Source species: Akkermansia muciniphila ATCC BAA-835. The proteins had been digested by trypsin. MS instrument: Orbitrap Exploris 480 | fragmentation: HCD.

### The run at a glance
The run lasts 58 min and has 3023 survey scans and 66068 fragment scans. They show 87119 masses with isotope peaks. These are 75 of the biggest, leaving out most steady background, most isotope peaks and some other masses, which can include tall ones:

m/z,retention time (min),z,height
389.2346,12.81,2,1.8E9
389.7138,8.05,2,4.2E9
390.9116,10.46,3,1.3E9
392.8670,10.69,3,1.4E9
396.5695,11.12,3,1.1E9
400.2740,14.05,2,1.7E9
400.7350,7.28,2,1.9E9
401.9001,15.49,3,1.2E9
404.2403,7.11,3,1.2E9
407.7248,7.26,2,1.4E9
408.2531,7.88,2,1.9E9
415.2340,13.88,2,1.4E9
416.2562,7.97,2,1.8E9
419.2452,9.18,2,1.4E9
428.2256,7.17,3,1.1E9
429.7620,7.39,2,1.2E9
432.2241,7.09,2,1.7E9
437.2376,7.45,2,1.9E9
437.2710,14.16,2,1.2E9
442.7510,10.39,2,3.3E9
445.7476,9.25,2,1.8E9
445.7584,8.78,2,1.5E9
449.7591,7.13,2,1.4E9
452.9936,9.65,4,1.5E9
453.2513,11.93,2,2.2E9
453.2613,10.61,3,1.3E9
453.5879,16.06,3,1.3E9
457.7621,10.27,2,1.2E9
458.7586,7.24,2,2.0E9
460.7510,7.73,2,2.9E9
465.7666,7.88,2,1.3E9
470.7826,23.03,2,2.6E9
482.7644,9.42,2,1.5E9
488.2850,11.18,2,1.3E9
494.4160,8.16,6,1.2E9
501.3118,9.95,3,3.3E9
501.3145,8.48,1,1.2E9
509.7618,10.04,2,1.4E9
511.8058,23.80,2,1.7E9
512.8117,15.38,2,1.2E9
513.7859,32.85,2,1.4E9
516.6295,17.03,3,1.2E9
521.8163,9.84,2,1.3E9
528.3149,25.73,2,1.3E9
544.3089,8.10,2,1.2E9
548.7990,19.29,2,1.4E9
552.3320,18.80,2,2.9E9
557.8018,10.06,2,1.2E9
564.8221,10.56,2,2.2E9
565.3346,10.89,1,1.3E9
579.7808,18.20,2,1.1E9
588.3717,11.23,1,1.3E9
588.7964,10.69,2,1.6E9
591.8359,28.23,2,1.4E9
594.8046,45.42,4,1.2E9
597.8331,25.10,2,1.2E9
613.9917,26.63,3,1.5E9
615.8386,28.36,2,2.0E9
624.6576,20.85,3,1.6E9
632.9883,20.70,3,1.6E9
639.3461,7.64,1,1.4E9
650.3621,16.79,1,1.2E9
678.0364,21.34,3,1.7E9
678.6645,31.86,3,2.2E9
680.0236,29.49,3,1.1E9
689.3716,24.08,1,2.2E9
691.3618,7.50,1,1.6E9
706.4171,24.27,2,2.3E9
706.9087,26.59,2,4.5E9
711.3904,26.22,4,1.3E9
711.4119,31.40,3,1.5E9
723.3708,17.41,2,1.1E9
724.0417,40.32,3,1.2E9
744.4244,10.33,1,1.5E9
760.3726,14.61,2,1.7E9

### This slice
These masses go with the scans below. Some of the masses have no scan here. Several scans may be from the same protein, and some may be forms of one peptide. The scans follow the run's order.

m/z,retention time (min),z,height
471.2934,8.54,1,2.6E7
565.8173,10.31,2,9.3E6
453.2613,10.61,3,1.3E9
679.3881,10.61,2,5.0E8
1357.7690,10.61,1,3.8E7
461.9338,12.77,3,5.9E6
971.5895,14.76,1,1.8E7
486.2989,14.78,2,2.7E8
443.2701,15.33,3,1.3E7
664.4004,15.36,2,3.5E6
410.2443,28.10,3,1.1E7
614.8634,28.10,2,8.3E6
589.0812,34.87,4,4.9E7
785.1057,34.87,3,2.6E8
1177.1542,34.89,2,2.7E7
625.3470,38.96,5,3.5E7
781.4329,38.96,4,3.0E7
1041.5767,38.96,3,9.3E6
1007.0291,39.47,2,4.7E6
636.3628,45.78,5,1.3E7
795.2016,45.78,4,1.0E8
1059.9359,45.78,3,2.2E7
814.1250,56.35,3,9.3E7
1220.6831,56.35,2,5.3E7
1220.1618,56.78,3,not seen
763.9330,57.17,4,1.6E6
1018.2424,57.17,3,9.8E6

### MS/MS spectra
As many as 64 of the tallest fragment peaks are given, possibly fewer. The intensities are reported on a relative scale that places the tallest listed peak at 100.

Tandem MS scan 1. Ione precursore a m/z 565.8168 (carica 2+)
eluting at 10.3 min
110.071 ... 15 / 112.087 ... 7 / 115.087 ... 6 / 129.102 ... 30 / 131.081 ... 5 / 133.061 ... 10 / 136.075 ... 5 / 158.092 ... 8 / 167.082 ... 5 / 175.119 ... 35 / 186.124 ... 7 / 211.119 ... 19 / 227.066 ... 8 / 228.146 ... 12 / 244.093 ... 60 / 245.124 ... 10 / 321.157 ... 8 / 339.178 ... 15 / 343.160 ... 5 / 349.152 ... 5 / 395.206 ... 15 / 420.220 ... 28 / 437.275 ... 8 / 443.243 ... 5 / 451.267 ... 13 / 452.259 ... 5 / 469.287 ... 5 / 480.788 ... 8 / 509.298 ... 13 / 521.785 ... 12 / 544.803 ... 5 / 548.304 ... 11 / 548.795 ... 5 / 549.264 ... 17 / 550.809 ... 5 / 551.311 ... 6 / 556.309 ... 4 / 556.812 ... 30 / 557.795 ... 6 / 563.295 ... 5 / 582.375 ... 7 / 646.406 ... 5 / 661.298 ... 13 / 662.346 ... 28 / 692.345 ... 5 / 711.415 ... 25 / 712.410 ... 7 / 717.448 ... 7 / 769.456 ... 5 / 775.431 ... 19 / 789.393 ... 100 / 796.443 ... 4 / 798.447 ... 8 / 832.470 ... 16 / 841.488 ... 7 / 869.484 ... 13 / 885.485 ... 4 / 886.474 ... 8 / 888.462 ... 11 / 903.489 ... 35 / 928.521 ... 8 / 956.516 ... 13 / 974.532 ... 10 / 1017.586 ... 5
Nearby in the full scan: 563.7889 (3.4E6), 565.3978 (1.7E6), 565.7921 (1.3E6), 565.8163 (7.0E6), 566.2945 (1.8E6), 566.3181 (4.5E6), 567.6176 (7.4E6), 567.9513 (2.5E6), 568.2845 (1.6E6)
Best hit: ARQILESASR
Est. probability: 0.99
Lower-ranked matches: none found
Protein: Cytochrome C family protein (Amuc_0379, B2UNA6)
Fragment ions:
| m/z | ion |
|---|---|
| 175.12 | y1 |
| 420.22 | y4 |
| 549.26 | y5 |
| 662.35 | y6 |
| 775.43 | y7 |
| 903.49 | y8 |
| 228.15 | b2 |
| 469.29 | b4 |
| 582.38 | b5 |
| 711.42 | b6 |
| 798.45 | b7 |
| 869.48 | b8 |
| 956.52 | b9 |
| 158.09 | y1-NH3 |
| 245.12 | y2-NH3 |
| 885.49 | y8-H2O |
| 443.24 | y8-H2O 2+ |
| 521.79 | y9-NH3 2+ |
| 211.12 | b2-NH3 |
| 339.18 | b3-NH3 |
| 452.26 | b4-NH3 |
| 841.49 | a8 |
| 928.52 | a9 |
| 556.81 | prec-H2O 2+ |
| 112.09 | imm. R-NH3 |

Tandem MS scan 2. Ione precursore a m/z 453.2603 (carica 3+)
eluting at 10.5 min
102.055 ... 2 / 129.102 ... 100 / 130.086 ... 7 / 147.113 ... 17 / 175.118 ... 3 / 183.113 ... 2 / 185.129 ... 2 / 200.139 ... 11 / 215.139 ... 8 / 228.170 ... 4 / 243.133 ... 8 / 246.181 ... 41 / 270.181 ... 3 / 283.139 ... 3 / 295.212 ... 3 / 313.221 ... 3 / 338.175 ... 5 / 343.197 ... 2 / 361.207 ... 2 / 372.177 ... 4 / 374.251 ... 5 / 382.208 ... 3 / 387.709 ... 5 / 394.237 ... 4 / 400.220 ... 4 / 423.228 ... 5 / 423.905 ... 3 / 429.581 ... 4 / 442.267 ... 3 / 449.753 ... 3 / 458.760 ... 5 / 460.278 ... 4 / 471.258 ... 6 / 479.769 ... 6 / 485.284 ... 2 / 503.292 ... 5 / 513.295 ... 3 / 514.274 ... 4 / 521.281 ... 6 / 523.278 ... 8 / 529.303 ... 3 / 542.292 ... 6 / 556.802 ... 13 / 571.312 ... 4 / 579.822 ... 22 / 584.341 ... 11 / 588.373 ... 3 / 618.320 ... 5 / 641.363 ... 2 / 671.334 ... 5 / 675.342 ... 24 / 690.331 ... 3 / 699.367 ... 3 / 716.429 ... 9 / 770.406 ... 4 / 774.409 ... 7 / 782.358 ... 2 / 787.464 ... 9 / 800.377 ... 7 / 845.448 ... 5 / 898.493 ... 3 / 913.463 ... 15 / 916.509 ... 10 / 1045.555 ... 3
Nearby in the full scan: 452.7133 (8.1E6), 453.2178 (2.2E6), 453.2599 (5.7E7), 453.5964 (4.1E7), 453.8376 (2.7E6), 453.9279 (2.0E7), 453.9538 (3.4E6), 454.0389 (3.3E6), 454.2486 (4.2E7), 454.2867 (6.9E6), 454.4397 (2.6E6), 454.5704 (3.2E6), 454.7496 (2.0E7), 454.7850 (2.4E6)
Best hit: AKLEEAGAKVDVK
Est. probability: 0.99
Lower-ranked matches: none found
Protein: Large ribosomal subunit protein bL12 (rplL, B2UQY3)
Fragment ions:
| m/z | ion |
|---|---|
| 147.11 | y1 |
| 246.18 | y2 |
| 361.21 | y3 |
| 460.28 | y4 |
| 588.37 | y5 |
| 716.43 | y7 |
| 787.46 | y8 |
| 394.24 | y8 2+ |
| 916.51 | y9 |
| 458.76 | y9 2+ |
| 1045.56 | y10 |
| 523.28 | y10 2+ |
| 579.82 | y11 2+ |
| 429.58 | y12 3+ |
| 200.14 | b2 |
| 313.22 | b3 |
| 442.27 | b4 |
| 571.31 | b5 |
| 699.37 | b7 |
| 770.41 | b8 |
| 898.49 | b9 |
| 449.75 | b9 2+ |
| 556.80 | b11 2+ |
| 129.10 | y1-H2O |
| 130.09 | y1-NH3 |
| 228.17 | y2-H2O |
| 343.20 | y3-H2O |
| 514.27 | y10-H2O 2+ |
| 183.11 | b2-NH3 |
| 295.21 | b3-H2O |
| 215.14 | int LE-CO |
| 243.13 | int LE |
| 372.18 | int LEE |
| 102.06 | imm. E |

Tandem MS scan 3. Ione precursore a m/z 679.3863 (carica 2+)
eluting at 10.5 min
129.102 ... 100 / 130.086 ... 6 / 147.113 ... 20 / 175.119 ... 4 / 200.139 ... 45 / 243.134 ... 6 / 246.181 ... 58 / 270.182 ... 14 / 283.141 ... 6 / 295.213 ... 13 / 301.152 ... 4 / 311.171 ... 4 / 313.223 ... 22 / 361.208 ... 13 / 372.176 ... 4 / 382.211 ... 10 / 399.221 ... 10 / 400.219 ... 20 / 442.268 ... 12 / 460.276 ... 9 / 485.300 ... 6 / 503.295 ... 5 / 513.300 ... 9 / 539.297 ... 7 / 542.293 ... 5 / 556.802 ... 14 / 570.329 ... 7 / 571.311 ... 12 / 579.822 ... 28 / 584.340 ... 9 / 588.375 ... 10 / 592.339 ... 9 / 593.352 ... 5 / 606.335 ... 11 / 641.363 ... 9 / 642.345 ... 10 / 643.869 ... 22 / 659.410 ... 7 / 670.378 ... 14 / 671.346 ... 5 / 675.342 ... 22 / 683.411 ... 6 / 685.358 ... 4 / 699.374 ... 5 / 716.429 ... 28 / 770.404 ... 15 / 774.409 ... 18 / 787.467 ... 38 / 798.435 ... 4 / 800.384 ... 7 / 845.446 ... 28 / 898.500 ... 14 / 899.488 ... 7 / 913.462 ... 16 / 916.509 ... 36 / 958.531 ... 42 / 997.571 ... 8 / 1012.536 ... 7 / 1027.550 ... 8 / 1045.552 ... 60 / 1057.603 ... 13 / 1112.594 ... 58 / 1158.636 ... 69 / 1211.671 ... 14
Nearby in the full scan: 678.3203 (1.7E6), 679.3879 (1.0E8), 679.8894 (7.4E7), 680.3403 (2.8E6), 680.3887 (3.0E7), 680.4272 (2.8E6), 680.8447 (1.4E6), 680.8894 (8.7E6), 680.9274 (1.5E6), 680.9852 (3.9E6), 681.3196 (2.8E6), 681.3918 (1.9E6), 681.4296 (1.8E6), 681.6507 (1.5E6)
The same neutral mass as scan 2, in a different charge state and at about the same time. The peaks in common include scan 2's y3, y4, y5, y7, y8, y9, y10 and y11 2+.
Best hit: AKLEEAGAKVDVK
Est. probability: 0.99
Lower-ranked matches: none found
Protein: Large ribosomal subunit protein bL12 (rplL, B2UQY3)
Fragment ions:
| m/z | ion |
|---|---|
| 147.11 | y1 |
| 246.18 | y2 |
| 361.21 | y3 |
| 460.28 | y4 |
| 588.38 | y5 |
| 659.41 | y6 |
| 716.43 | y7 |
| 787.47 | y8 |
| 916.51 | y9 |
| 1045.55 | y10 |
| 1158.64 | y11 |
| 579.82 | y11 2+ |
| 643.87 | y12 2+ |
| 200.14 | b2 |
| 313.22 | b3 |
| 442.27 | b4 |
| 571.31 | b5 |
| 642.35 | b6 |
| 770.40 | b8 |
| 898.50 | b9 |
| 997.57 | b10 |
| 1112.59 | b11 |
| 556.80 | b11 2+ |
| 1211.67 | b12 |
| 606.34 | b12 2+ |
| 129.10 | y1-H2O |
| 130.09 | y1-NH3 |
| 899.49 | y9-NH3 |
| 1027.55 | y10-H2O |
| 295.21 | b3-H2O |
| 670.38 | prec-H2O 2+ |
| 243.13 | int LE |
| 372.18 | int LEE |

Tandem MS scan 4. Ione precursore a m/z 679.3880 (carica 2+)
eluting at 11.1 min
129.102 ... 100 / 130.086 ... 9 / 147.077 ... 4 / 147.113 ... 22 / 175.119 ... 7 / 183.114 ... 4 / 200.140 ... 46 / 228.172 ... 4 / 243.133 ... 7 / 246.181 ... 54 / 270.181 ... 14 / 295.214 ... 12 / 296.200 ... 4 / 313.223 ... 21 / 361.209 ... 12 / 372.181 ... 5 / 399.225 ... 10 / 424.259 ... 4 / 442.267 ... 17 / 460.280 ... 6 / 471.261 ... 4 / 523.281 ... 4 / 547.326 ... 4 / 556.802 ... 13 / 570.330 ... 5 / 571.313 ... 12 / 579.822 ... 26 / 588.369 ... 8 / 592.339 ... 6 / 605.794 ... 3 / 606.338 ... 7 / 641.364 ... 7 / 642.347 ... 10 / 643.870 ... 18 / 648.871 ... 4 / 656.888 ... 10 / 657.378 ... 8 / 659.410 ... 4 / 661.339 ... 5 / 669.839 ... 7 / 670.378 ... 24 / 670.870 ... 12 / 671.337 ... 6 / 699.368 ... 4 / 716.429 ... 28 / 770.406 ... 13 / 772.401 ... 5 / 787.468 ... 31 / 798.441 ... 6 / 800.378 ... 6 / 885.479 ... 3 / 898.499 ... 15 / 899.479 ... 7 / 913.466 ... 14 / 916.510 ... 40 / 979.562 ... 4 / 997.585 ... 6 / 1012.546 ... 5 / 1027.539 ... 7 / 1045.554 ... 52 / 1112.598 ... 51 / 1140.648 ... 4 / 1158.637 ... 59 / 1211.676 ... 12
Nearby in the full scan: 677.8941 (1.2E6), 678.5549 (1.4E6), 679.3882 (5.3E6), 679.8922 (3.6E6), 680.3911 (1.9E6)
Same neutral mass as scan 2, in a different charge state. Shared peaks include that scan's y4, y5, y7, y8, y9, y10, y10 2+ and y11 2+.
Best hit: AKLEEAGAKVDVK
Est. probability: 0.99
Lower-ranked matches: none found
Protein: Large ribosomal subunit protein bL12 (rplL, B2UQY3)
Fragment ions:
| m/z | ion |
|---|---|
| 147.11 | y1 |
| 246.18 | y2 |
| 361.21 | y3 |
| 460.28 | y4 |
| 588.37 | y5 |
| 659.41 | y6 |
| 716.43 | y7 |
| 787.47 | y8 |
| 916.51 | y9 |
| 1045.55 | y10 |
| 523.28 | y10 2+ |
| 1158.64 | y11 |
| 579.82 | y11 2+ |
| 643.87 | y12 2+ |
| 200.14 | b2 |
| 313.22 | b3 |
| 442.27 | b4 |
| 571.31 | b5 |
| 642.35 | b6 |
| 699.37 | b7 |
| 770.41 | b8 |
| 898.50 | b9 |
| 1112.60 | b11 |
| 556.80 | b11 2+ |
| 606.34 | b12 2+ |
| 129.10 | y1-H2O |
| 130.09 | y1-NH3 |
| 228.17 | y2-H2O |
| 899.48 | y9-NH3 |
| 1027.54 | y10-H2O |
| 183.11 | b2-NH3 |
| 295.21 | b3-H2O |
| 296.20 | b3-NH3 |
| 424.26 | b4-H2O |
| 979.56 | b10-H2O |
| 670.38 | prec-H2O 2+ |
| 670.87 | prec-NH3 2+ |
| 243.13 | int LE |

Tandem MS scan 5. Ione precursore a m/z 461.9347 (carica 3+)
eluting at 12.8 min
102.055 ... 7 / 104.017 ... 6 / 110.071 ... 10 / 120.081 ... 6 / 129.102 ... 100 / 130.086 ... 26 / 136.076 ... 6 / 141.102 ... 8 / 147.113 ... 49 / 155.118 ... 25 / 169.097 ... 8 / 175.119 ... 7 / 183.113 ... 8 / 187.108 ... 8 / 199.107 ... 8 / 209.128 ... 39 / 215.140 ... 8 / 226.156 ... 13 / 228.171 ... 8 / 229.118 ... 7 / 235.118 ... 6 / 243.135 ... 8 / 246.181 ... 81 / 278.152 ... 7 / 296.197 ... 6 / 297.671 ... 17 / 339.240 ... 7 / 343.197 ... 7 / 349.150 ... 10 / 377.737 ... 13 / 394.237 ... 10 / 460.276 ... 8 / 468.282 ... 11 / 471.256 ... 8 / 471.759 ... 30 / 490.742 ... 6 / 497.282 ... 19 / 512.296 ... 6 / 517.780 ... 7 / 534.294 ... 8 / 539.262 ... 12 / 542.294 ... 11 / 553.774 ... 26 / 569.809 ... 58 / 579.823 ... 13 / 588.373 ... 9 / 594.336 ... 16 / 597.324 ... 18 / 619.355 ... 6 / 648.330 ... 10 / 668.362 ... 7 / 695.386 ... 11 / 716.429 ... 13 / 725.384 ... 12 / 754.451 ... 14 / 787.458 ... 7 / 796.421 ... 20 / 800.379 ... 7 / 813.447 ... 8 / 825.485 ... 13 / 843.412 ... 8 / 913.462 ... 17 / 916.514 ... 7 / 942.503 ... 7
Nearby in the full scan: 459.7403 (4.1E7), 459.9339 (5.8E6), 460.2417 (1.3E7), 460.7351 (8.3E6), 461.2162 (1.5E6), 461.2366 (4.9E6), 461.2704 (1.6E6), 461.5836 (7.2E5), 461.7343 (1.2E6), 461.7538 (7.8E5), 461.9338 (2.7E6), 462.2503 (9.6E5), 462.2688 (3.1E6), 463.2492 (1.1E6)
Relative to scan 4, this peptide measures about 26.02 Da heavier. Recurring here: scan 4's y1, y2, y4, y5, y7, y9 and y11 2+. Moved by the same mass: scan 4's b2 to 226.16, b3 to 339.24, b4 to 468.28, b5 to 597.32, b6 to 668.36.
Best hit: (+26)-AKLEEAGAKVDVK
Est. probability: 0.85
Lower-ranked matches: none found
Protein: Large ribosomal subunit protein bL12 (rplL, B2UQY3)
Fragment ions:
| m/z | ion |
|---|---|
| 147.11 | y1 |
| 246.18 | y2 |
| 460.28 | y4 |
| 588.37 | y5 |
| 716.43 | y7 |
| 394.24 | y8 2+ |
| 916.51 | y9 |
| 579.82 | y11 2+ |
| 226.16 | b2 |
| 339.24 | b3 |
| 468.28 | b4 |
| 597.32 | b5 |
| 668.36 | b6 |
| 725.38 | b7 |
| 796.42 | b8 |
| 512.30 | b10 2+ |
| 569.81 | b11 2+ |
| 129.10 | y1-H2O |
| 130.09 | y1-NH3 |
| 228.17 | y2-H2O |
| 343.20 | y3-H2O |
| 209.13 | b2-NH3 |
| 215.14 | int LE-CO |
| 243.14 | int LE |
| 102.06 | imm. E |

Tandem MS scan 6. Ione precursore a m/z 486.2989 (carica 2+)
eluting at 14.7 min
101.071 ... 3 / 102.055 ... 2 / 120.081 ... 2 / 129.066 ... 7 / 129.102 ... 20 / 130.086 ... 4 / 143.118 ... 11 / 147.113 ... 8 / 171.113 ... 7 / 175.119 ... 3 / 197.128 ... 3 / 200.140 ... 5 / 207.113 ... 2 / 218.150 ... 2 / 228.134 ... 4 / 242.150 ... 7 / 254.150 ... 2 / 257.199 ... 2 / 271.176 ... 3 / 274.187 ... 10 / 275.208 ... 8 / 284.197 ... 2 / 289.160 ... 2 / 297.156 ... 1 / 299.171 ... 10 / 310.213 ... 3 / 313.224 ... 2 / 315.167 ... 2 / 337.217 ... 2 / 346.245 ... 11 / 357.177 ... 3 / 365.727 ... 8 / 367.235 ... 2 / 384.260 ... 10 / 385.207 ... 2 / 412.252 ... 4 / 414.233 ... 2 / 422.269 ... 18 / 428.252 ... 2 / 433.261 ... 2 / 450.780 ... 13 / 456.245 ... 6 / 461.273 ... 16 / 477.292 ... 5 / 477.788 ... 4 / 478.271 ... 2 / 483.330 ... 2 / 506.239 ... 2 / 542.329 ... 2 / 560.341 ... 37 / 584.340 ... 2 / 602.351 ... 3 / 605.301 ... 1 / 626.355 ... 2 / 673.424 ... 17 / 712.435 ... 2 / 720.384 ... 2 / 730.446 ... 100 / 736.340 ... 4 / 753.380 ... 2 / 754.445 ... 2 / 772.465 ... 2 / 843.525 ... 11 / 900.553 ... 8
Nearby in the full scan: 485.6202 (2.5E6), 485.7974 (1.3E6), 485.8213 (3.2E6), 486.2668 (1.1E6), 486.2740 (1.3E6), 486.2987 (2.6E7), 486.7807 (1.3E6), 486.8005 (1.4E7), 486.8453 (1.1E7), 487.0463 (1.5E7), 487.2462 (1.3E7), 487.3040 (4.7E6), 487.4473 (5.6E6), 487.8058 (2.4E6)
Best hit: AGLGLVDAKK
Est. probability: 0.99
Lower-ranked matches: none found
Protein: Large ribosomal subunit protein bL12 (rplL, B2UQY3)
Fragment ions:
| m/z | ion |
|---|---|
| 147.11 | y1 |
| 275.21 | y2 |
| 346.25 | y3 |
| 461.27 | y4 |
| 560.34 | y5 |
| 673.42 | y6 |
| 337.22 | y6 2+ |
| 730.45 | y7 |
| 365.73 | y7 2+ |
| 843.53 | y8 |
| 422.27 | y8 2+ |
| 900.55 | y9 |
| 450.78 | y9 2+ |
| 129.07 | b2 |
| 242.15 | b3 |
| 299.17 | b4 |
| 412.25 | b5 |
| 626.36 | b7 |
| 129.10 | y1-H2O |
| 130.09 | y1-NH3 |
| 257.20 | y2-H2O |
| 542.33 | y5-H2O |
| 712.44 | y7-H2O |
| 101.07 | a2 |
| 271.18 | a4 |
| 384.26 | a5 |
| 477.29 | prec-H2O 2+ |
| 477.79 | prec-NH3 2+ |
| 143.12 | int GL-CO |
| 171.11 | int GL |
| 200.14 | int AK |
| 228.13 | int GLG |
| 284.20 | int LGL |
| 315.17 | int DAK |
| 385.21 | int GLVD |
| 414.23 | int VDAK |

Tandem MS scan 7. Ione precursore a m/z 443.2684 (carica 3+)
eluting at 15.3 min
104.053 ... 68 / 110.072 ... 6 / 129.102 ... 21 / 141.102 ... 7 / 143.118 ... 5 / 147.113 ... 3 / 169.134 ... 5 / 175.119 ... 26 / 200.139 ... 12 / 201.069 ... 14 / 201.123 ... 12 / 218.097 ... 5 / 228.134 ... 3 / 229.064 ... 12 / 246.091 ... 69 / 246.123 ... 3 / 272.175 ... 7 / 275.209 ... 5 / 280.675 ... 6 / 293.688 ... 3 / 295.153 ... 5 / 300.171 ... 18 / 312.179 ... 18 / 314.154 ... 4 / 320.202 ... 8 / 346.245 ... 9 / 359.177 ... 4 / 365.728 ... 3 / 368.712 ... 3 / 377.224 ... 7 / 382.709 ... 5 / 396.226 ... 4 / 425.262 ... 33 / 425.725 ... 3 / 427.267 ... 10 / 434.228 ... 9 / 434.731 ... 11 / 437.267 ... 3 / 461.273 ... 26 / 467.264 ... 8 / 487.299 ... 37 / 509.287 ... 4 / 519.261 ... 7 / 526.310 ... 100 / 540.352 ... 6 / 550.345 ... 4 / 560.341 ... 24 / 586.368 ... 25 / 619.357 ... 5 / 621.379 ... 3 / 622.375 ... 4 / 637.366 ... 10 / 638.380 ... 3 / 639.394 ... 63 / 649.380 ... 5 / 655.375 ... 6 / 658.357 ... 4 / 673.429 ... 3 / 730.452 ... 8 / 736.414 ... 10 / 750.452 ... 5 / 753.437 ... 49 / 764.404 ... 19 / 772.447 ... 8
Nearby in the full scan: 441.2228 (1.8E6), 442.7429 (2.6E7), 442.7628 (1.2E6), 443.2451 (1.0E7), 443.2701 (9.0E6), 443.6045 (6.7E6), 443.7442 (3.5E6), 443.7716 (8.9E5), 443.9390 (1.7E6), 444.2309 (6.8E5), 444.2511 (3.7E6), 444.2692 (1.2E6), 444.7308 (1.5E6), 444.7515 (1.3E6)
Against scan 6, the neutral mass is about 356.20 Da heavier. Recurring here: scan 6's y1, y2, y3, y4, y5, y6, y7 and y7 2+. Shifted by that mass: scan 6's b4 to 655.38 (b7 here).
Best hit: EVKAGLGLVDAKK
Est. probability: 0.99
Lower-ranked matches: none found
Protein: Large ribosomal subunit protein bL12 (rplL, B2UQY3)
Fragment ions:
| m/z | ion |
|---|---|
| 147.11 | y1 |
| 275.21 | y2 |
| 346.25 | y3 |
| 461.27 | y4 |
| 560.34 | y5 |
| 280.68 | y5 2+ |
| 673.43 | y6 |
| 730.45 | y7 |
| 365.73 | y7 2+ |
| 550.35 | y11 2+ |
| 655.38 | b7 |
| 129.10 | y1-H2O |
| 467.26 | b5-H2O |
| 637.37 | b7-H2O |
| 750.45 | b8-H2O |
| 425.26 | b9-H2O 2+ |
| 201.12 | a2 |
| 437.27 | prec-H2O 3+ |
Probable second peptide in the scan: MNITIHR, 2+, precursor 442.74. Ions: y1 175.12, b2 246.09, y2 312.18, b3 359.18, y4 526.31, y5 639.39, y6 753.44

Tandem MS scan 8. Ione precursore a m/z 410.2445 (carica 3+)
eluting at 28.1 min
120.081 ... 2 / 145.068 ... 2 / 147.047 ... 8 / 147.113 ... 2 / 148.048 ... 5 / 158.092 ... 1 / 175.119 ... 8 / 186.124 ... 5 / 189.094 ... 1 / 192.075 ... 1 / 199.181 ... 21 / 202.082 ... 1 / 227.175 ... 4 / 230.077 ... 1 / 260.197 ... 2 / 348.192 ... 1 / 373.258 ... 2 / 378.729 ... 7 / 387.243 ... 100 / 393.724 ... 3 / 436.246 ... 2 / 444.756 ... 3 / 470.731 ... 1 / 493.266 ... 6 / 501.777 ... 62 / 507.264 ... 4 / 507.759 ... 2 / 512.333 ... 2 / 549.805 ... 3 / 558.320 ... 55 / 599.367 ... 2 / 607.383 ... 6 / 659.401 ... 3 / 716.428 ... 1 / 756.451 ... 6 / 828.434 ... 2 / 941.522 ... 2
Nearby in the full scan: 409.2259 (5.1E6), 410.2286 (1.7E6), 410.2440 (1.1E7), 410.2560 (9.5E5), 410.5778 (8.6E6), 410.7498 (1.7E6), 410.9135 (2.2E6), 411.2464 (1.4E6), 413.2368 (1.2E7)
Best hit: LLNDPFRVVR
Est. probability: 0.99
Lower-ranked matches: none found
Protein: Cytochrome C family protein (Amuc_0379, B2UNA6)
Fragment ions:
| m/z | ion |
|---|---|
| 175.12 | y1 |
| 373.26 | y3 |
| 387.24 | y6 2+ |
| 444.76 | y7 2+ |
| 501.78 | y8 2+ |
| 558.32 | y9 2+ |
| 227.18 | b2 |
| 158.09 | y1-NH3 |
| 512.33 | y4-NH3 |
| 659.40 | y5-NH3 |
| 756.45 | y6-NH3 |
| 378.73 | y6-NH3 2+ |
| 436.25 | y7-NH3 2+ |
| 493.27 | y8-NH3 2+ |
| 549.81 | y9-NH3 2+ |
| 199.18 | a2 |
| 202.08 | int ND-CO |
| 230.08 | int ND |
| 599.37 | int PFRVV |
| 120.08 | imm. F |

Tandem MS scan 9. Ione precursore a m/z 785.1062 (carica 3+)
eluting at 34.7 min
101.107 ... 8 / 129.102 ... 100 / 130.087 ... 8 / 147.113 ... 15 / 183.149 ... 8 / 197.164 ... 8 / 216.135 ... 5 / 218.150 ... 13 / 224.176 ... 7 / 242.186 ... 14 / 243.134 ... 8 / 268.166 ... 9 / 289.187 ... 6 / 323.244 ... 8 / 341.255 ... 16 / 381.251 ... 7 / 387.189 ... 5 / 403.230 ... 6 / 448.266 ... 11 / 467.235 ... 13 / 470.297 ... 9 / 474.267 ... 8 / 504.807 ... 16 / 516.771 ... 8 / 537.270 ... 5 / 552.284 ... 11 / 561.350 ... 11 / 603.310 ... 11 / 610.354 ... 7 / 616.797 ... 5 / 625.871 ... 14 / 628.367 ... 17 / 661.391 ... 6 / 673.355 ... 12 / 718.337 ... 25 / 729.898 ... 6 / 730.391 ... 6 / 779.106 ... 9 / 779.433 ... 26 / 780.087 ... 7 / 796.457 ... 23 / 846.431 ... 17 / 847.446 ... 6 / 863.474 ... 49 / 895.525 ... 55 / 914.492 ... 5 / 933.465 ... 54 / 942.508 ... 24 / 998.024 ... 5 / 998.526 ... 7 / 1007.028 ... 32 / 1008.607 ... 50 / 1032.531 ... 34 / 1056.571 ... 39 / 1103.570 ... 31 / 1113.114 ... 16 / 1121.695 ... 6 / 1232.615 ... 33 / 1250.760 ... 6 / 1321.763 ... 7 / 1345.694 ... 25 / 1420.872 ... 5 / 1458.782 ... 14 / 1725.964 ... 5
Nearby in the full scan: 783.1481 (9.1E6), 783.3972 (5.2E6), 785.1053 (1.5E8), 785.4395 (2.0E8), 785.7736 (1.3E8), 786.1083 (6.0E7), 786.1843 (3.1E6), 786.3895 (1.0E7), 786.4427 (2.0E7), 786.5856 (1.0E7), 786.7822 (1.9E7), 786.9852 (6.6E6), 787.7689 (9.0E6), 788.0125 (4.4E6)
Best hit: KLVEGTPAVILEAVSKDEANAAK
Est. probability: 0.99
Lower-ranked matches: none found
Protein: Large ribosomal subunit protein bL12 (rplL, B2UQY3)
Fragment ions:
| m/z | ion |
|---|---|
| 147.11 | y1 |
| 218.15 | y2 |
| 289.19 | y3 |
| 403.23 | y4 |
| 474.27 | y5 |
| 603.31 | y6 |
| 718.34 | y7 |
| 846.43 | y8 |
| 933.47 | y9 |
| 467.24 | y9 2+ |
| 1032.53 | y10 |
| 516.77 | y10 2+ |
| 1103.57 | y11 |
| 552.28 | y11 2+ |
| 1232.62 | y12 |
| 1345.69 | y13 |
| 673.36 | y13 2+ |
| 1458.78 | y14 |
| 729.90 | y14 2+ |
| 779.43 | y15 2+ |
| 863.47 | y17 2+ |
| 942.51 | y19 2+ |
| 1007.03 | y20 2+ |
| 1056.57 | y21 2+ |
| 1113.11 | y22 2+ |
| 242.19 | b2 |
| 341.26 | b3 |
| 470.30 | b4 |
| 628.37 | b6 |
| 796.46 | b8 |
| 895.53 | b9 |
| 448.27 | b9 2+ |
| 1008.61 | b10 |
| 504.81 | b10 2+ |
| 1121.70 | b11 |
| 561.35 | b11 2+ |
| 625.87 | b12 2+ |
| 1321.76 | b13 |
| 661.39 | b13 2+ |
| 129.10 | y1-H2O |
| 130.09 | y1-NH3 |
| 998.02 | y20-H2O 2+ |
| 224.18 | b2-H2O |
| 323.24 | b3-H2O |
| 610.35 | b6-H2O |
| 101.11 | a1 |
| 779.11 | prec-H2O 3+ |
| 216.14 | int SK |
| 243.13 | int LE |
| 268.17 | int PAV |
| 381.25 | int PAVI |
| 387.19 | int VEGT |
| 998.53 | y20-H2O 2+ M+1 |

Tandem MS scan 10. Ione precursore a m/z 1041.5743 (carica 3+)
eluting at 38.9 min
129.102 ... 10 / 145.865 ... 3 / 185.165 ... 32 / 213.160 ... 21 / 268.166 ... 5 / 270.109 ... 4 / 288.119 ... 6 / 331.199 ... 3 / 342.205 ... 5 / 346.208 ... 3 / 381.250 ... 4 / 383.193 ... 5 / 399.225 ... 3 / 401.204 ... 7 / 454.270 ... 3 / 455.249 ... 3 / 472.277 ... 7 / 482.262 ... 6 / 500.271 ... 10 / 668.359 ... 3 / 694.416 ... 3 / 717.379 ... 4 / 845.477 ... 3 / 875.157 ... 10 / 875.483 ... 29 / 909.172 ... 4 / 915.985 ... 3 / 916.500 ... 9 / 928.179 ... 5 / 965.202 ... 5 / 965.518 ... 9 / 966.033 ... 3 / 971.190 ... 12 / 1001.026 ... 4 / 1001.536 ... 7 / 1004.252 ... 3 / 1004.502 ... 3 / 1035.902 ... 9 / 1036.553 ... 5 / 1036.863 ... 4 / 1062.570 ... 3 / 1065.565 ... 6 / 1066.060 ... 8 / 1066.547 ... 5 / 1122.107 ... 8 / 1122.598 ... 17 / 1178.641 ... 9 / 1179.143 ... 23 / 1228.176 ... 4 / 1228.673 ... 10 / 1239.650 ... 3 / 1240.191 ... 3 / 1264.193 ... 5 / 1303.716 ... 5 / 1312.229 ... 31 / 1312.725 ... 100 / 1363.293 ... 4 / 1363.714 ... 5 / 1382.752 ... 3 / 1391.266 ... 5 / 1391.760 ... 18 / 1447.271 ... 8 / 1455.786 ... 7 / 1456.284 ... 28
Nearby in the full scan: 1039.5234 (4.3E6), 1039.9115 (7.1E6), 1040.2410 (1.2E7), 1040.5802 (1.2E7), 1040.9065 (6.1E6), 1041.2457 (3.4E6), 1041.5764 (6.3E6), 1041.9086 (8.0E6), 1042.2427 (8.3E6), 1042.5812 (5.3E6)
Best hit: LVEGTPAVILEAVSKDEANAAKAKLEEAGAK
Est. probability: 0.99
Lower-ranked matches: none found
Protein: Large ribosomal subunit protein bL12 (rplL, B2UQY3)
Fragment ions:
| m/z | ion |
|---|---|
| 346.21 | y4 |
| 717.38 | y7 |
| 845.48 | y8 |
| 916.50 | y9 |
| 915.99 | y18 2+ |
| 965.52 | y19 2+ |
| 1001.03 | y20 2+ |
| 1065.57 | y21 2+ |
| 1122.11 | y22 2+ |
| 1178.64 | y23 2+ |
| 1228.18 | y24 2+ |
| 1312.23 | y26 2+ |
| 1391.27 | y28 2+ |
| 1455.79 | y29 2+ |
| 213.16 | b2 |
| 342.21 | b3 |
| 399.23 | b4 |
| 500.27 | b5 |
| 668.36 | b7 |
| 129.10 | y1-H2O |
| 1303.72 | y26-NH3 2+ |
| 1382.75 | y28-NH3 2+ |
| 1447.27 | y29-NH3 2+ |
| 482.26 | b5-H2O |
| 185.17 | a2 |
| 472.28 | a5 |
| 1035.90 | prec-NH3 3+ |
| 268.17 | int PAV |
| 270.11 | int EGT-H2O |
| 288.12 | int EGT |
| 381.25 | int PAVI |
| 1001.54 | y20 2+ M+1 |
| 1066.06 | y21 2+ M+1 |
| 1179.14 | y23 2+ M+1 |
| 1228.67 | y24 2+ M+1 |

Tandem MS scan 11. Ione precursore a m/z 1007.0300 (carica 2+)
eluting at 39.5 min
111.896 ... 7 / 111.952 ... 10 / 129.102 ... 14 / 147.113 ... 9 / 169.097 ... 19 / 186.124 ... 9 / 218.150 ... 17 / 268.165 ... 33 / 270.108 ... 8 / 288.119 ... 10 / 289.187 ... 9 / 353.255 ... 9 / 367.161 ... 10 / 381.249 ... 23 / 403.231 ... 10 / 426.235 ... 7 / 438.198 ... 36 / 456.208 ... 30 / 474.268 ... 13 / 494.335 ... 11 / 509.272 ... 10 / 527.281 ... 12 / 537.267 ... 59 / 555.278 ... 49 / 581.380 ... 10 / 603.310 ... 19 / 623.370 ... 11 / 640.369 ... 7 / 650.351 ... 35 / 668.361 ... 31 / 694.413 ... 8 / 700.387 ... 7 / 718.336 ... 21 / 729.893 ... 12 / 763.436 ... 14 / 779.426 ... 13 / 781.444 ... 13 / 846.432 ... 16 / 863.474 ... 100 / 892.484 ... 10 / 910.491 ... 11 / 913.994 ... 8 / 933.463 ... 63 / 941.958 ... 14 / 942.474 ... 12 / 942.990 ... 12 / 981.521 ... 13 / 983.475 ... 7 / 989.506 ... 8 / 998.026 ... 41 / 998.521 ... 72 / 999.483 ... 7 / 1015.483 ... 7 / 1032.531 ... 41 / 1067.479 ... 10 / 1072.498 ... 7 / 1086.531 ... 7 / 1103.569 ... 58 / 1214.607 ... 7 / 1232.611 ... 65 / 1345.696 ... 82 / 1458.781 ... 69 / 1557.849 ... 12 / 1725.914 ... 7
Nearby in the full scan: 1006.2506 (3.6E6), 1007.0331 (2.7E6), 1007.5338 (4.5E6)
Against scan 9, the neutral mass is about 340.25 Da lighter. The peaks in common include that scan's y10, y11, y12, y13, y14, y14 2+, y15 2+ and y17 2+. Moved by the same mass: that scan's b6 to 288.12 (b3 here), b8 to 456.21 (b5 here), b9 to 555.28 (b6 here), b10 to 668.36 (b7 here), b11 to 781.44 (b8 here).
Best hit: EGTPAVILEAVSKDEANAAK
Est. probability: 0.99
Lower-ranked matches: none found
Protein: Large ribosomal subunit protein bL12 (rplL, B2UQY3)
Fragment ions:
| m/z | ion |
|---|---|
| 147.11 | y1 |
| 218.15 | y2 |
| 289.19 | y3 |
| 403.23 | y4 |
| 474.27 | y5 |
| 603.31 | y6 |
| 718.34 | y7 |
| 846.43 | y8 |
| 933.46 | y9 |
| 1032.53 | y10 |
| 1103.57 | y11 |
| 1232.61 | y12 |
| 1345.70 | y13 |
| 1458.78 | y14 |
| 729.89 | y14 2+ |
| 1557.85 | y15 |
| 779.43 | y15 2+ |
| 863.47 | y17 2+ |
| 913.99 | y18 2+ |
| 288.12 | b3 |
| 456.21 | b5 |
| 555.28 | b6 |
| 668.36 | b7 |
| 781.44 | b8 |
| 910.49 | b9 |
| 981.52 | b10 |
| 129.10 | y1-H2O |
| 1214.61 | y12-H2O |
| 270.11 | b3-H2O |
| 367.16 | b4-H2O |
| 438.20 | b5-H2O |
| 537.27 | b6-H2O |
| 650.35 | b7-H2O |
| 763.44 | b8-H2O |
| 892.48 | b9-H2O |
| 527.28 | a6 |
| 640.37 | a7 |
| 998.03 | prec-H2O 2+ |
| 998.52 | prec-NH3 2+ |
| 169.10 | int PA |
| 268.17 | int PAV |
| 381.25 | int PAVI |
| 494.34 | int PAVIL |

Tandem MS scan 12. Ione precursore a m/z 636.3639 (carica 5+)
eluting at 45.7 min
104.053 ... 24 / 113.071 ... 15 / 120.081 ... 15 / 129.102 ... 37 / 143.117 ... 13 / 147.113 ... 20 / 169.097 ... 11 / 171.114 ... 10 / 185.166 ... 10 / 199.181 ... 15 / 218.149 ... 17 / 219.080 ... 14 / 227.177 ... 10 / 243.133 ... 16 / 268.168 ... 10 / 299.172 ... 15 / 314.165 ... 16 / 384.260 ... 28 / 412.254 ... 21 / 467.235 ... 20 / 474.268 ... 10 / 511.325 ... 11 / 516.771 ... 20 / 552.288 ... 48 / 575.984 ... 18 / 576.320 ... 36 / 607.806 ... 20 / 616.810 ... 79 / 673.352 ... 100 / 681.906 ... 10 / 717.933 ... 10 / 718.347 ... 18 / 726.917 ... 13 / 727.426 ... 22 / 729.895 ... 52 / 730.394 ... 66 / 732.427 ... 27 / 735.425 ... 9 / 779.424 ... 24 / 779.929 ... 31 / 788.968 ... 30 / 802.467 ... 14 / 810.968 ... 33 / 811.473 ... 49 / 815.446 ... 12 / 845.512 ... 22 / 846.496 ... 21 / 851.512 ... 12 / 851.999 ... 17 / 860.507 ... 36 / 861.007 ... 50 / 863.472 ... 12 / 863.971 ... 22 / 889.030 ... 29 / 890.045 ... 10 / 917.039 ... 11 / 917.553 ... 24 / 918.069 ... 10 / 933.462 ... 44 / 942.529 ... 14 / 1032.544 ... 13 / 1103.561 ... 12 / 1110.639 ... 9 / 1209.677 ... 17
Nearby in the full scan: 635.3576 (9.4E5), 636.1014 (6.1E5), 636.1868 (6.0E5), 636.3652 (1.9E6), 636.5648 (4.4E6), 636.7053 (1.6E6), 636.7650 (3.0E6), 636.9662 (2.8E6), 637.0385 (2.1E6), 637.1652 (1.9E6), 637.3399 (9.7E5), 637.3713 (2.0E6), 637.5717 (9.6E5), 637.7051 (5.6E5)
Compared with scan 9, the neutral mass is about 824.49 Da heavier. Shared peaks include scan 9's y10, y10 2+, y11, y11 2+, y13 2+, y14 2+, y15 2+ and y17 2+. Moved by the same mass, divided by the ion's charge: that scan's b9 2+ to 860.51 (b18 2+ here), b10 2+ to 917.04 (b19 2+ here).
Best hit: AGLGLVDAKKLVEGTPAVILEAVSKDEANAAK
Est. probability: 0.90
Lower-ranked matches: none found
Protein: Large ribosomal subunit protein bL12 (rplL, B2UQY3)
Fragment ions:
| m/z | ion |
|---|---|
| 147.11 | y1 |
| 218.15 | y2 |
| 474.27 | y5 |
| 718.35 | y7 |
| 933.46 | y9 |
| 467.24 | y9 2+ |
| 1032.54 | y10 |
| 516.77 | y10 2+ |
| 1103.56 | y11 |
| 552.29 | y11 2+ |
| 616.81 | y12 2+ |
| 673.35 | y13 2+ |
| 729.90 | y14 2+ |
| 779.42 | y15 2+ |
| 863.47 | y17 2+ |
| 575.98 | y17 3+ |
| 299.17 | b4 |
| 412.25 | b5 |
| 511.33 | b6 |
| 726.92 | b15 2+ |
| 810.97 | b17 2+ |
| 860.51 | b18 2+ |
| 917.04 | b19 2+ |
| 129.10 | y1-H2O |
| 607.81 | y12-H2O 2+ |
| 802.47 | b17-NH3 2+ |
| 851.51 | b18-H2O 2+ |
| 852.00 | b18-NH3 2+ |
| 384.26 | a5 |
| 143.12 | int GL-CO |
| 169.10 | int PA |
| 171.11 | int GL |
| 199.18 | int IL-CO |
| 227.18 | int IL |
| 243.13 | int LE |
| 268.17 | int PAV |
| 576.32 | y17 3+ M+1 |
| 727.43 | b15 2+ M+1 |
| 730.39 | y14 2+ M+1 |
| 779.93 | y15 2+ M+1 |
| 811.47 | b17 2+ M+1 |
| 861.01 | b18 2+ M+1 |
| 863.97 | y17 2+ M+1 |

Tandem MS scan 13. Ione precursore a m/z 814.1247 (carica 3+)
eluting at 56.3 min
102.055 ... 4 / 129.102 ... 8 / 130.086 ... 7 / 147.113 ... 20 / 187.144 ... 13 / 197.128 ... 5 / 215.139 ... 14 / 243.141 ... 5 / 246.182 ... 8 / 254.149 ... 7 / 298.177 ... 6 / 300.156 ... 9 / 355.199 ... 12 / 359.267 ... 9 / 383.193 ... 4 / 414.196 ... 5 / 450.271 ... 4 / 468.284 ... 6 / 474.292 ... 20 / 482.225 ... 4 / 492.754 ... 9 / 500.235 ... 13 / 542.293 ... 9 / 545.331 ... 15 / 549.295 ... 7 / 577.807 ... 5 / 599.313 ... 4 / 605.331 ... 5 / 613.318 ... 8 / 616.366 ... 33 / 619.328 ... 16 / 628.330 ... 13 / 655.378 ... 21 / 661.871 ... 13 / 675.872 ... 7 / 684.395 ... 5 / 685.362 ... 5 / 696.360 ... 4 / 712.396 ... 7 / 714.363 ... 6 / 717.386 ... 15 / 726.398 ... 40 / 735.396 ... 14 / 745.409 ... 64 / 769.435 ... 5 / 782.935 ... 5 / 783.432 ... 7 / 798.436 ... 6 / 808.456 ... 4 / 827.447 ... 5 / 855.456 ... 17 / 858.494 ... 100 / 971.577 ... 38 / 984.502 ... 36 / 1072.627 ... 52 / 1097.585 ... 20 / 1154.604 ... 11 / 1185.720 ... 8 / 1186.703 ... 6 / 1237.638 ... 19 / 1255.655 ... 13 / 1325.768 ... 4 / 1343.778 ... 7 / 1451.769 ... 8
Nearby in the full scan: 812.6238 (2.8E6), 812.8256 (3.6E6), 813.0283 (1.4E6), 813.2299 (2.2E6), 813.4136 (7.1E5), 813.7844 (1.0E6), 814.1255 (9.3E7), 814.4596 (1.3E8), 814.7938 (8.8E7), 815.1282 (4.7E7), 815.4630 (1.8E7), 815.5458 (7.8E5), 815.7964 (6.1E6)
Best hit: ADINKIAEELGTLTILEAADLVK
Est. probability: 0.99
Lower-ranked matches: none found
Protein: Large ribosomal subunit protein bL12 (rplL, B2UQY3)
Fragment ions:
| m/z | ion |
|---|---|
| 147.11 | y1 |
| 246.18 | y2 |
| 359.27 | y3 |
| 474.29 | y4 |
| 545.33 | y5 |
| 616.37 | y6 |
| 745.41 | y7 |
| 858.49 | y8 |
| 971.58 | y9 |
| 1072.63 | y10 |
| 1185.72 | y11 |
| 1343.78 | y13 |
| 300.16 | b3 |
| 414.20 | b4 |
| 542.29 | b5 |
| 655.38 | b6 |
| 855.46 | b8 |
| 984.50 | b9 |
| 492.75 | b9 2+ |
| 1097.59 | b10 |
| 549.30 | b10 2+ |
| 1154.60 | b11 |
| 577.81 | b11 2+ |
| 1255.66 | b12 |
| 628.33 | b12 2+ |
| 735.40 | b14 2+ |
| 129.10 | y1-H2O |
| 130.09 | y1-NH3 |
| 1325.77 | y13-H2O |
| 355.20 | b7-NH3 2+ |
| 1237.64 | b12-H2O |
| 619.33 | b12-H2O 2+ |
| 675.87 | b13-H2O 2+ |
| 1451.77 | b14-H2O |
| 726.40 | b14-H2O 2+ |
| 782.94 | b15-H2O 2+ |
| 783.43 | b15-NH3 2+ |
| 187.14 | int TL-CO |
| 197.13 | int TL-H2O |
| 215.14 | int TL |
| 102.06 | imm. E |

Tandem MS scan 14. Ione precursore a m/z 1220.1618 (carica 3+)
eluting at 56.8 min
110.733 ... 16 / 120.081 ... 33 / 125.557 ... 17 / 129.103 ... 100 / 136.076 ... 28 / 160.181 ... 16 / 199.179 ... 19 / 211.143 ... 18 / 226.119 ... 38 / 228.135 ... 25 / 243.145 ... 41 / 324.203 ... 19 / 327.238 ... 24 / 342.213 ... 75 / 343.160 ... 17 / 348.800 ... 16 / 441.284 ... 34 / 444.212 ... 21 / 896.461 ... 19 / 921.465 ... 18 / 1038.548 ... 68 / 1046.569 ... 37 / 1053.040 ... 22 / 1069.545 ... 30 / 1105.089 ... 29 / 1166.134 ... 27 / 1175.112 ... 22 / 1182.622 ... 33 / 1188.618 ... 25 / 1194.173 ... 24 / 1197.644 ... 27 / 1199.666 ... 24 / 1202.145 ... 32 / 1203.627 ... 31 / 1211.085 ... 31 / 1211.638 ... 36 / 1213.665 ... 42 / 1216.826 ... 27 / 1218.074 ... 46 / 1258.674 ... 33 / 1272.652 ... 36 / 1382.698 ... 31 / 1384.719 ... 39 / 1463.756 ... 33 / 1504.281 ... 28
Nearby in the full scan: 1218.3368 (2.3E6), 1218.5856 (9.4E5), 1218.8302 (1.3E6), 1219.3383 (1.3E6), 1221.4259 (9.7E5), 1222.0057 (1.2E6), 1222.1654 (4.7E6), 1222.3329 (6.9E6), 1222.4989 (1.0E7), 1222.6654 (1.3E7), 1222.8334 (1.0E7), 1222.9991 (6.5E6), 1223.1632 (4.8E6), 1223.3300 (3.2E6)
Best hit: unassigned

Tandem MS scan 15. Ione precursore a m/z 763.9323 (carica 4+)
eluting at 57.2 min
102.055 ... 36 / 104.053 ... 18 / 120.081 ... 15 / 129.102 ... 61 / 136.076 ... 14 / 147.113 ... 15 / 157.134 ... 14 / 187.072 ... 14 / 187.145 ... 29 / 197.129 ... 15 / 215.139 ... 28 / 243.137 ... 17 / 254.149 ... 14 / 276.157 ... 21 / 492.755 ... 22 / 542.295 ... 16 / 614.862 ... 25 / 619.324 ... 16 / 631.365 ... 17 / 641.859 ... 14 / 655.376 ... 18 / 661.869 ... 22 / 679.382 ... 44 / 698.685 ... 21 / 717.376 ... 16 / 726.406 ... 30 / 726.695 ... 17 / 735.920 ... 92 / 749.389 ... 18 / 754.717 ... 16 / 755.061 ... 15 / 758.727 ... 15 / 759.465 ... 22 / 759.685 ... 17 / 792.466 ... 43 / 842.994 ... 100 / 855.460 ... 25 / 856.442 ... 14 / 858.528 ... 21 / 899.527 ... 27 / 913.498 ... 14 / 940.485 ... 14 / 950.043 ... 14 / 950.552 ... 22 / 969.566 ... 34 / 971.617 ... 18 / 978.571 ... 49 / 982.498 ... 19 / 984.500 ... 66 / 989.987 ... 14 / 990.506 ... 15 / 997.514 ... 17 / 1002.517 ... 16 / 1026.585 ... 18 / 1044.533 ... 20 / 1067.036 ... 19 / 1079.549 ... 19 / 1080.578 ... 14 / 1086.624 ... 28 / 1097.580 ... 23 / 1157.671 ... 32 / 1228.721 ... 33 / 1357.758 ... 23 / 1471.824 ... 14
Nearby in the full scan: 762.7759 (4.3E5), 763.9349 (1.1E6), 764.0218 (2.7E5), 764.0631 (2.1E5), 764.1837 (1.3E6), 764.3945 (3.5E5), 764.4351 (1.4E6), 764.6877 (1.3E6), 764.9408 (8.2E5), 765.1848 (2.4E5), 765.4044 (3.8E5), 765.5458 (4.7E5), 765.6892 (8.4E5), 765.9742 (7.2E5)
Relative to scan 13, this peptide measures about 612.35 Da heavier. Recurring here: scan 13's b5, b6, b8, b9, b9 2+, b10 and y1. Shifted by that mass: that scan's y2 to 858.53 (y7 here), y3 to 971.62 (y8 here), y4 to 1086.62 (y9 here), y5 to 1157.67 (y10 here), y6 to 1228.72 (y11 here).
Best hit: ADINKIAEELGTLTILEAADLVKLLEEK
Est. probability: 0.99
Lower-ranked matches: none found
Protein: Large ribosomal subunit protein bL12 (rplL, B2UQY3)
Fragment ions:
| m/z | ion |
|---|---|
| 147.11 | y1 |
| 276.16 | y2 |
| 631.37 | y5 |
| 759.47 | y6 |
| 858.53 | y7 |
| 971.62 | y8 |
| 1086.62 | y9 |
| 1157.67 | y10 |
| 1228.72 | y11 |
| 614.86 | y11 2+ |
| 1357.76 | y12 |
| 679.38 | y12 2+ |
| 735.92 | y13 2+ |
| 792.47 | y14 2+ |
| 842.99 | y15 2+ |
| 899.53 | y16 2+ |
| 950.04 | y17 2+ |
| 978.57 | y18 2+ |
| 187.07 | b2 |
| 542.30 | b5 |
| 655.38 | b6 |
| 726.41 | b7 |
| 855.46 | b8 |
| 984.50 | b9 |
| 492.76 | b9 2+ |
| 1097.58 | b10 |
| 129.10 | y1-H2O |
| 969.57 | y18-H2O 2+ |
| 1026.59 | y19-NH3 2+ |
| 1080.58 | b10-NH3 |
| 619.32 | b12-H2O 2+ |
| 759.69 | prec-NH3 4+ |
| 187.15 | int TL-CO |
| 197.13 | int TL-H2O |
| 215.14 | int TL |
| 102.06 | imm. E |
| 950.55 | y17 2+ M+1 |

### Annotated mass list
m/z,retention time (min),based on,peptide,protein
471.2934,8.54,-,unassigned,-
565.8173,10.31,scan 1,ARQILESASR,Cytochrome C family protein (B2UNA6)
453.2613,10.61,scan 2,AKLEEAGAKVDVK,rplL
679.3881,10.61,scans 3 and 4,AKLEEAGAKVDVK,rplL
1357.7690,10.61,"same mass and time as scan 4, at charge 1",AKLEEAGAKVDVK,rplL
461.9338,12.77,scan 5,(+26)-AKLEEAGAKVDVK,rplL
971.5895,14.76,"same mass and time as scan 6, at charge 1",AGLGLVDAKK,rplL
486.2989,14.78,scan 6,AGLGLVDAKK,rplL
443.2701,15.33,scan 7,EVKAGLGLVDAKK,rplL
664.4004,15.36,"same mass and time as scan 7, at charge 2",EVKAGLGLVDAKK,rplL
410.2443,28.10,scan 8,LLNDPFRVVR,Cytochrome C family protein (B2UNA6)
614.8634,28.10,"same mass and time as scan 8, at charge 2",LLNDPFRVVR,Cytochrome C family protein (B2UNA6)
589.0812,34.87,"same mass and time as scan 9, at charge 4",KLVEGTPAVILEAVSKDEANAAK,rplL
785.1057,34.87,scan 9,KLVEGTPAVILEAVSKDEANAAK,rplL
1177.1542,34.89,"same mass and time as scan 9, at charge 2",KLVEGTPAVILEAVSKDEANAAK,rplL
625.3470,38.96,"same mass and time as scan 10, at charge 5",LVEGTPAVILEAVSKDEANAAKAKLEEAGAK,rplL
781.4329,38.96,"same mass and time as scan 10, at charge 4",LVEGTPAVILEAVSKDEANAAKAKLEEAGAK,rplL
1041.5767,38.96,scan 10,LVEGTPAVILEAVSKDEANAAKAKLEEAGAK,rplL
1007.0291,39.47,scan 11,EGTPAVILEAVSKDEANAAK,rplL
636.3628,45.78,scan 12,AGLGLVDAKKLVEGTPAVILEAVSKDEANAAK,rplL
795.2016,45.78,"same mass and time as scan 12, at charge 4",AGLGLVDAKKLVEGTPAVILEAVSKDEANAAK,rplL
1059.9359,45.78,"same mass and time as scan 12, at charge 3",AGLGLVDAKKLVEGTPAVILEAVSKDEANAAK,rplL
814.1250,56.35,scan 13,ADINKIAEELGTLTILEAADLVK,rplL
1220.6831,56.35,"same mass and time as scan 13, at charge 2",ADINKIAEELGTLTILEAADLVK,rplL
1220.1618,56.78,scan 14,unassigned,-
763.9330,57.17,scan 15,ADINKIAEELGTLTILEAADLVKLLEEK,rplL
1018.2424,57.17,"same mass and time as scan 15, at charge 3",ADINKIAEELGTLTILEAADLVKLLEEK,rplL

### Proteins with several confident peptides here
- Scans 1 and 8: 2 peptides of Cytochrome C family protein (Amuc_0379, B2UNA6). These scans cover residues 542-551 and 755-764 of its 767 residues.
- Scans 2, 3, 4, 5, 6, 7, 9, 10, 11, 12, 13 and 15: 9 peptides of Large ribosomal subunit protein bL12 (rplL, B2UQY3). These scans cover residues 2-29 and 77-124 of its 124 residues.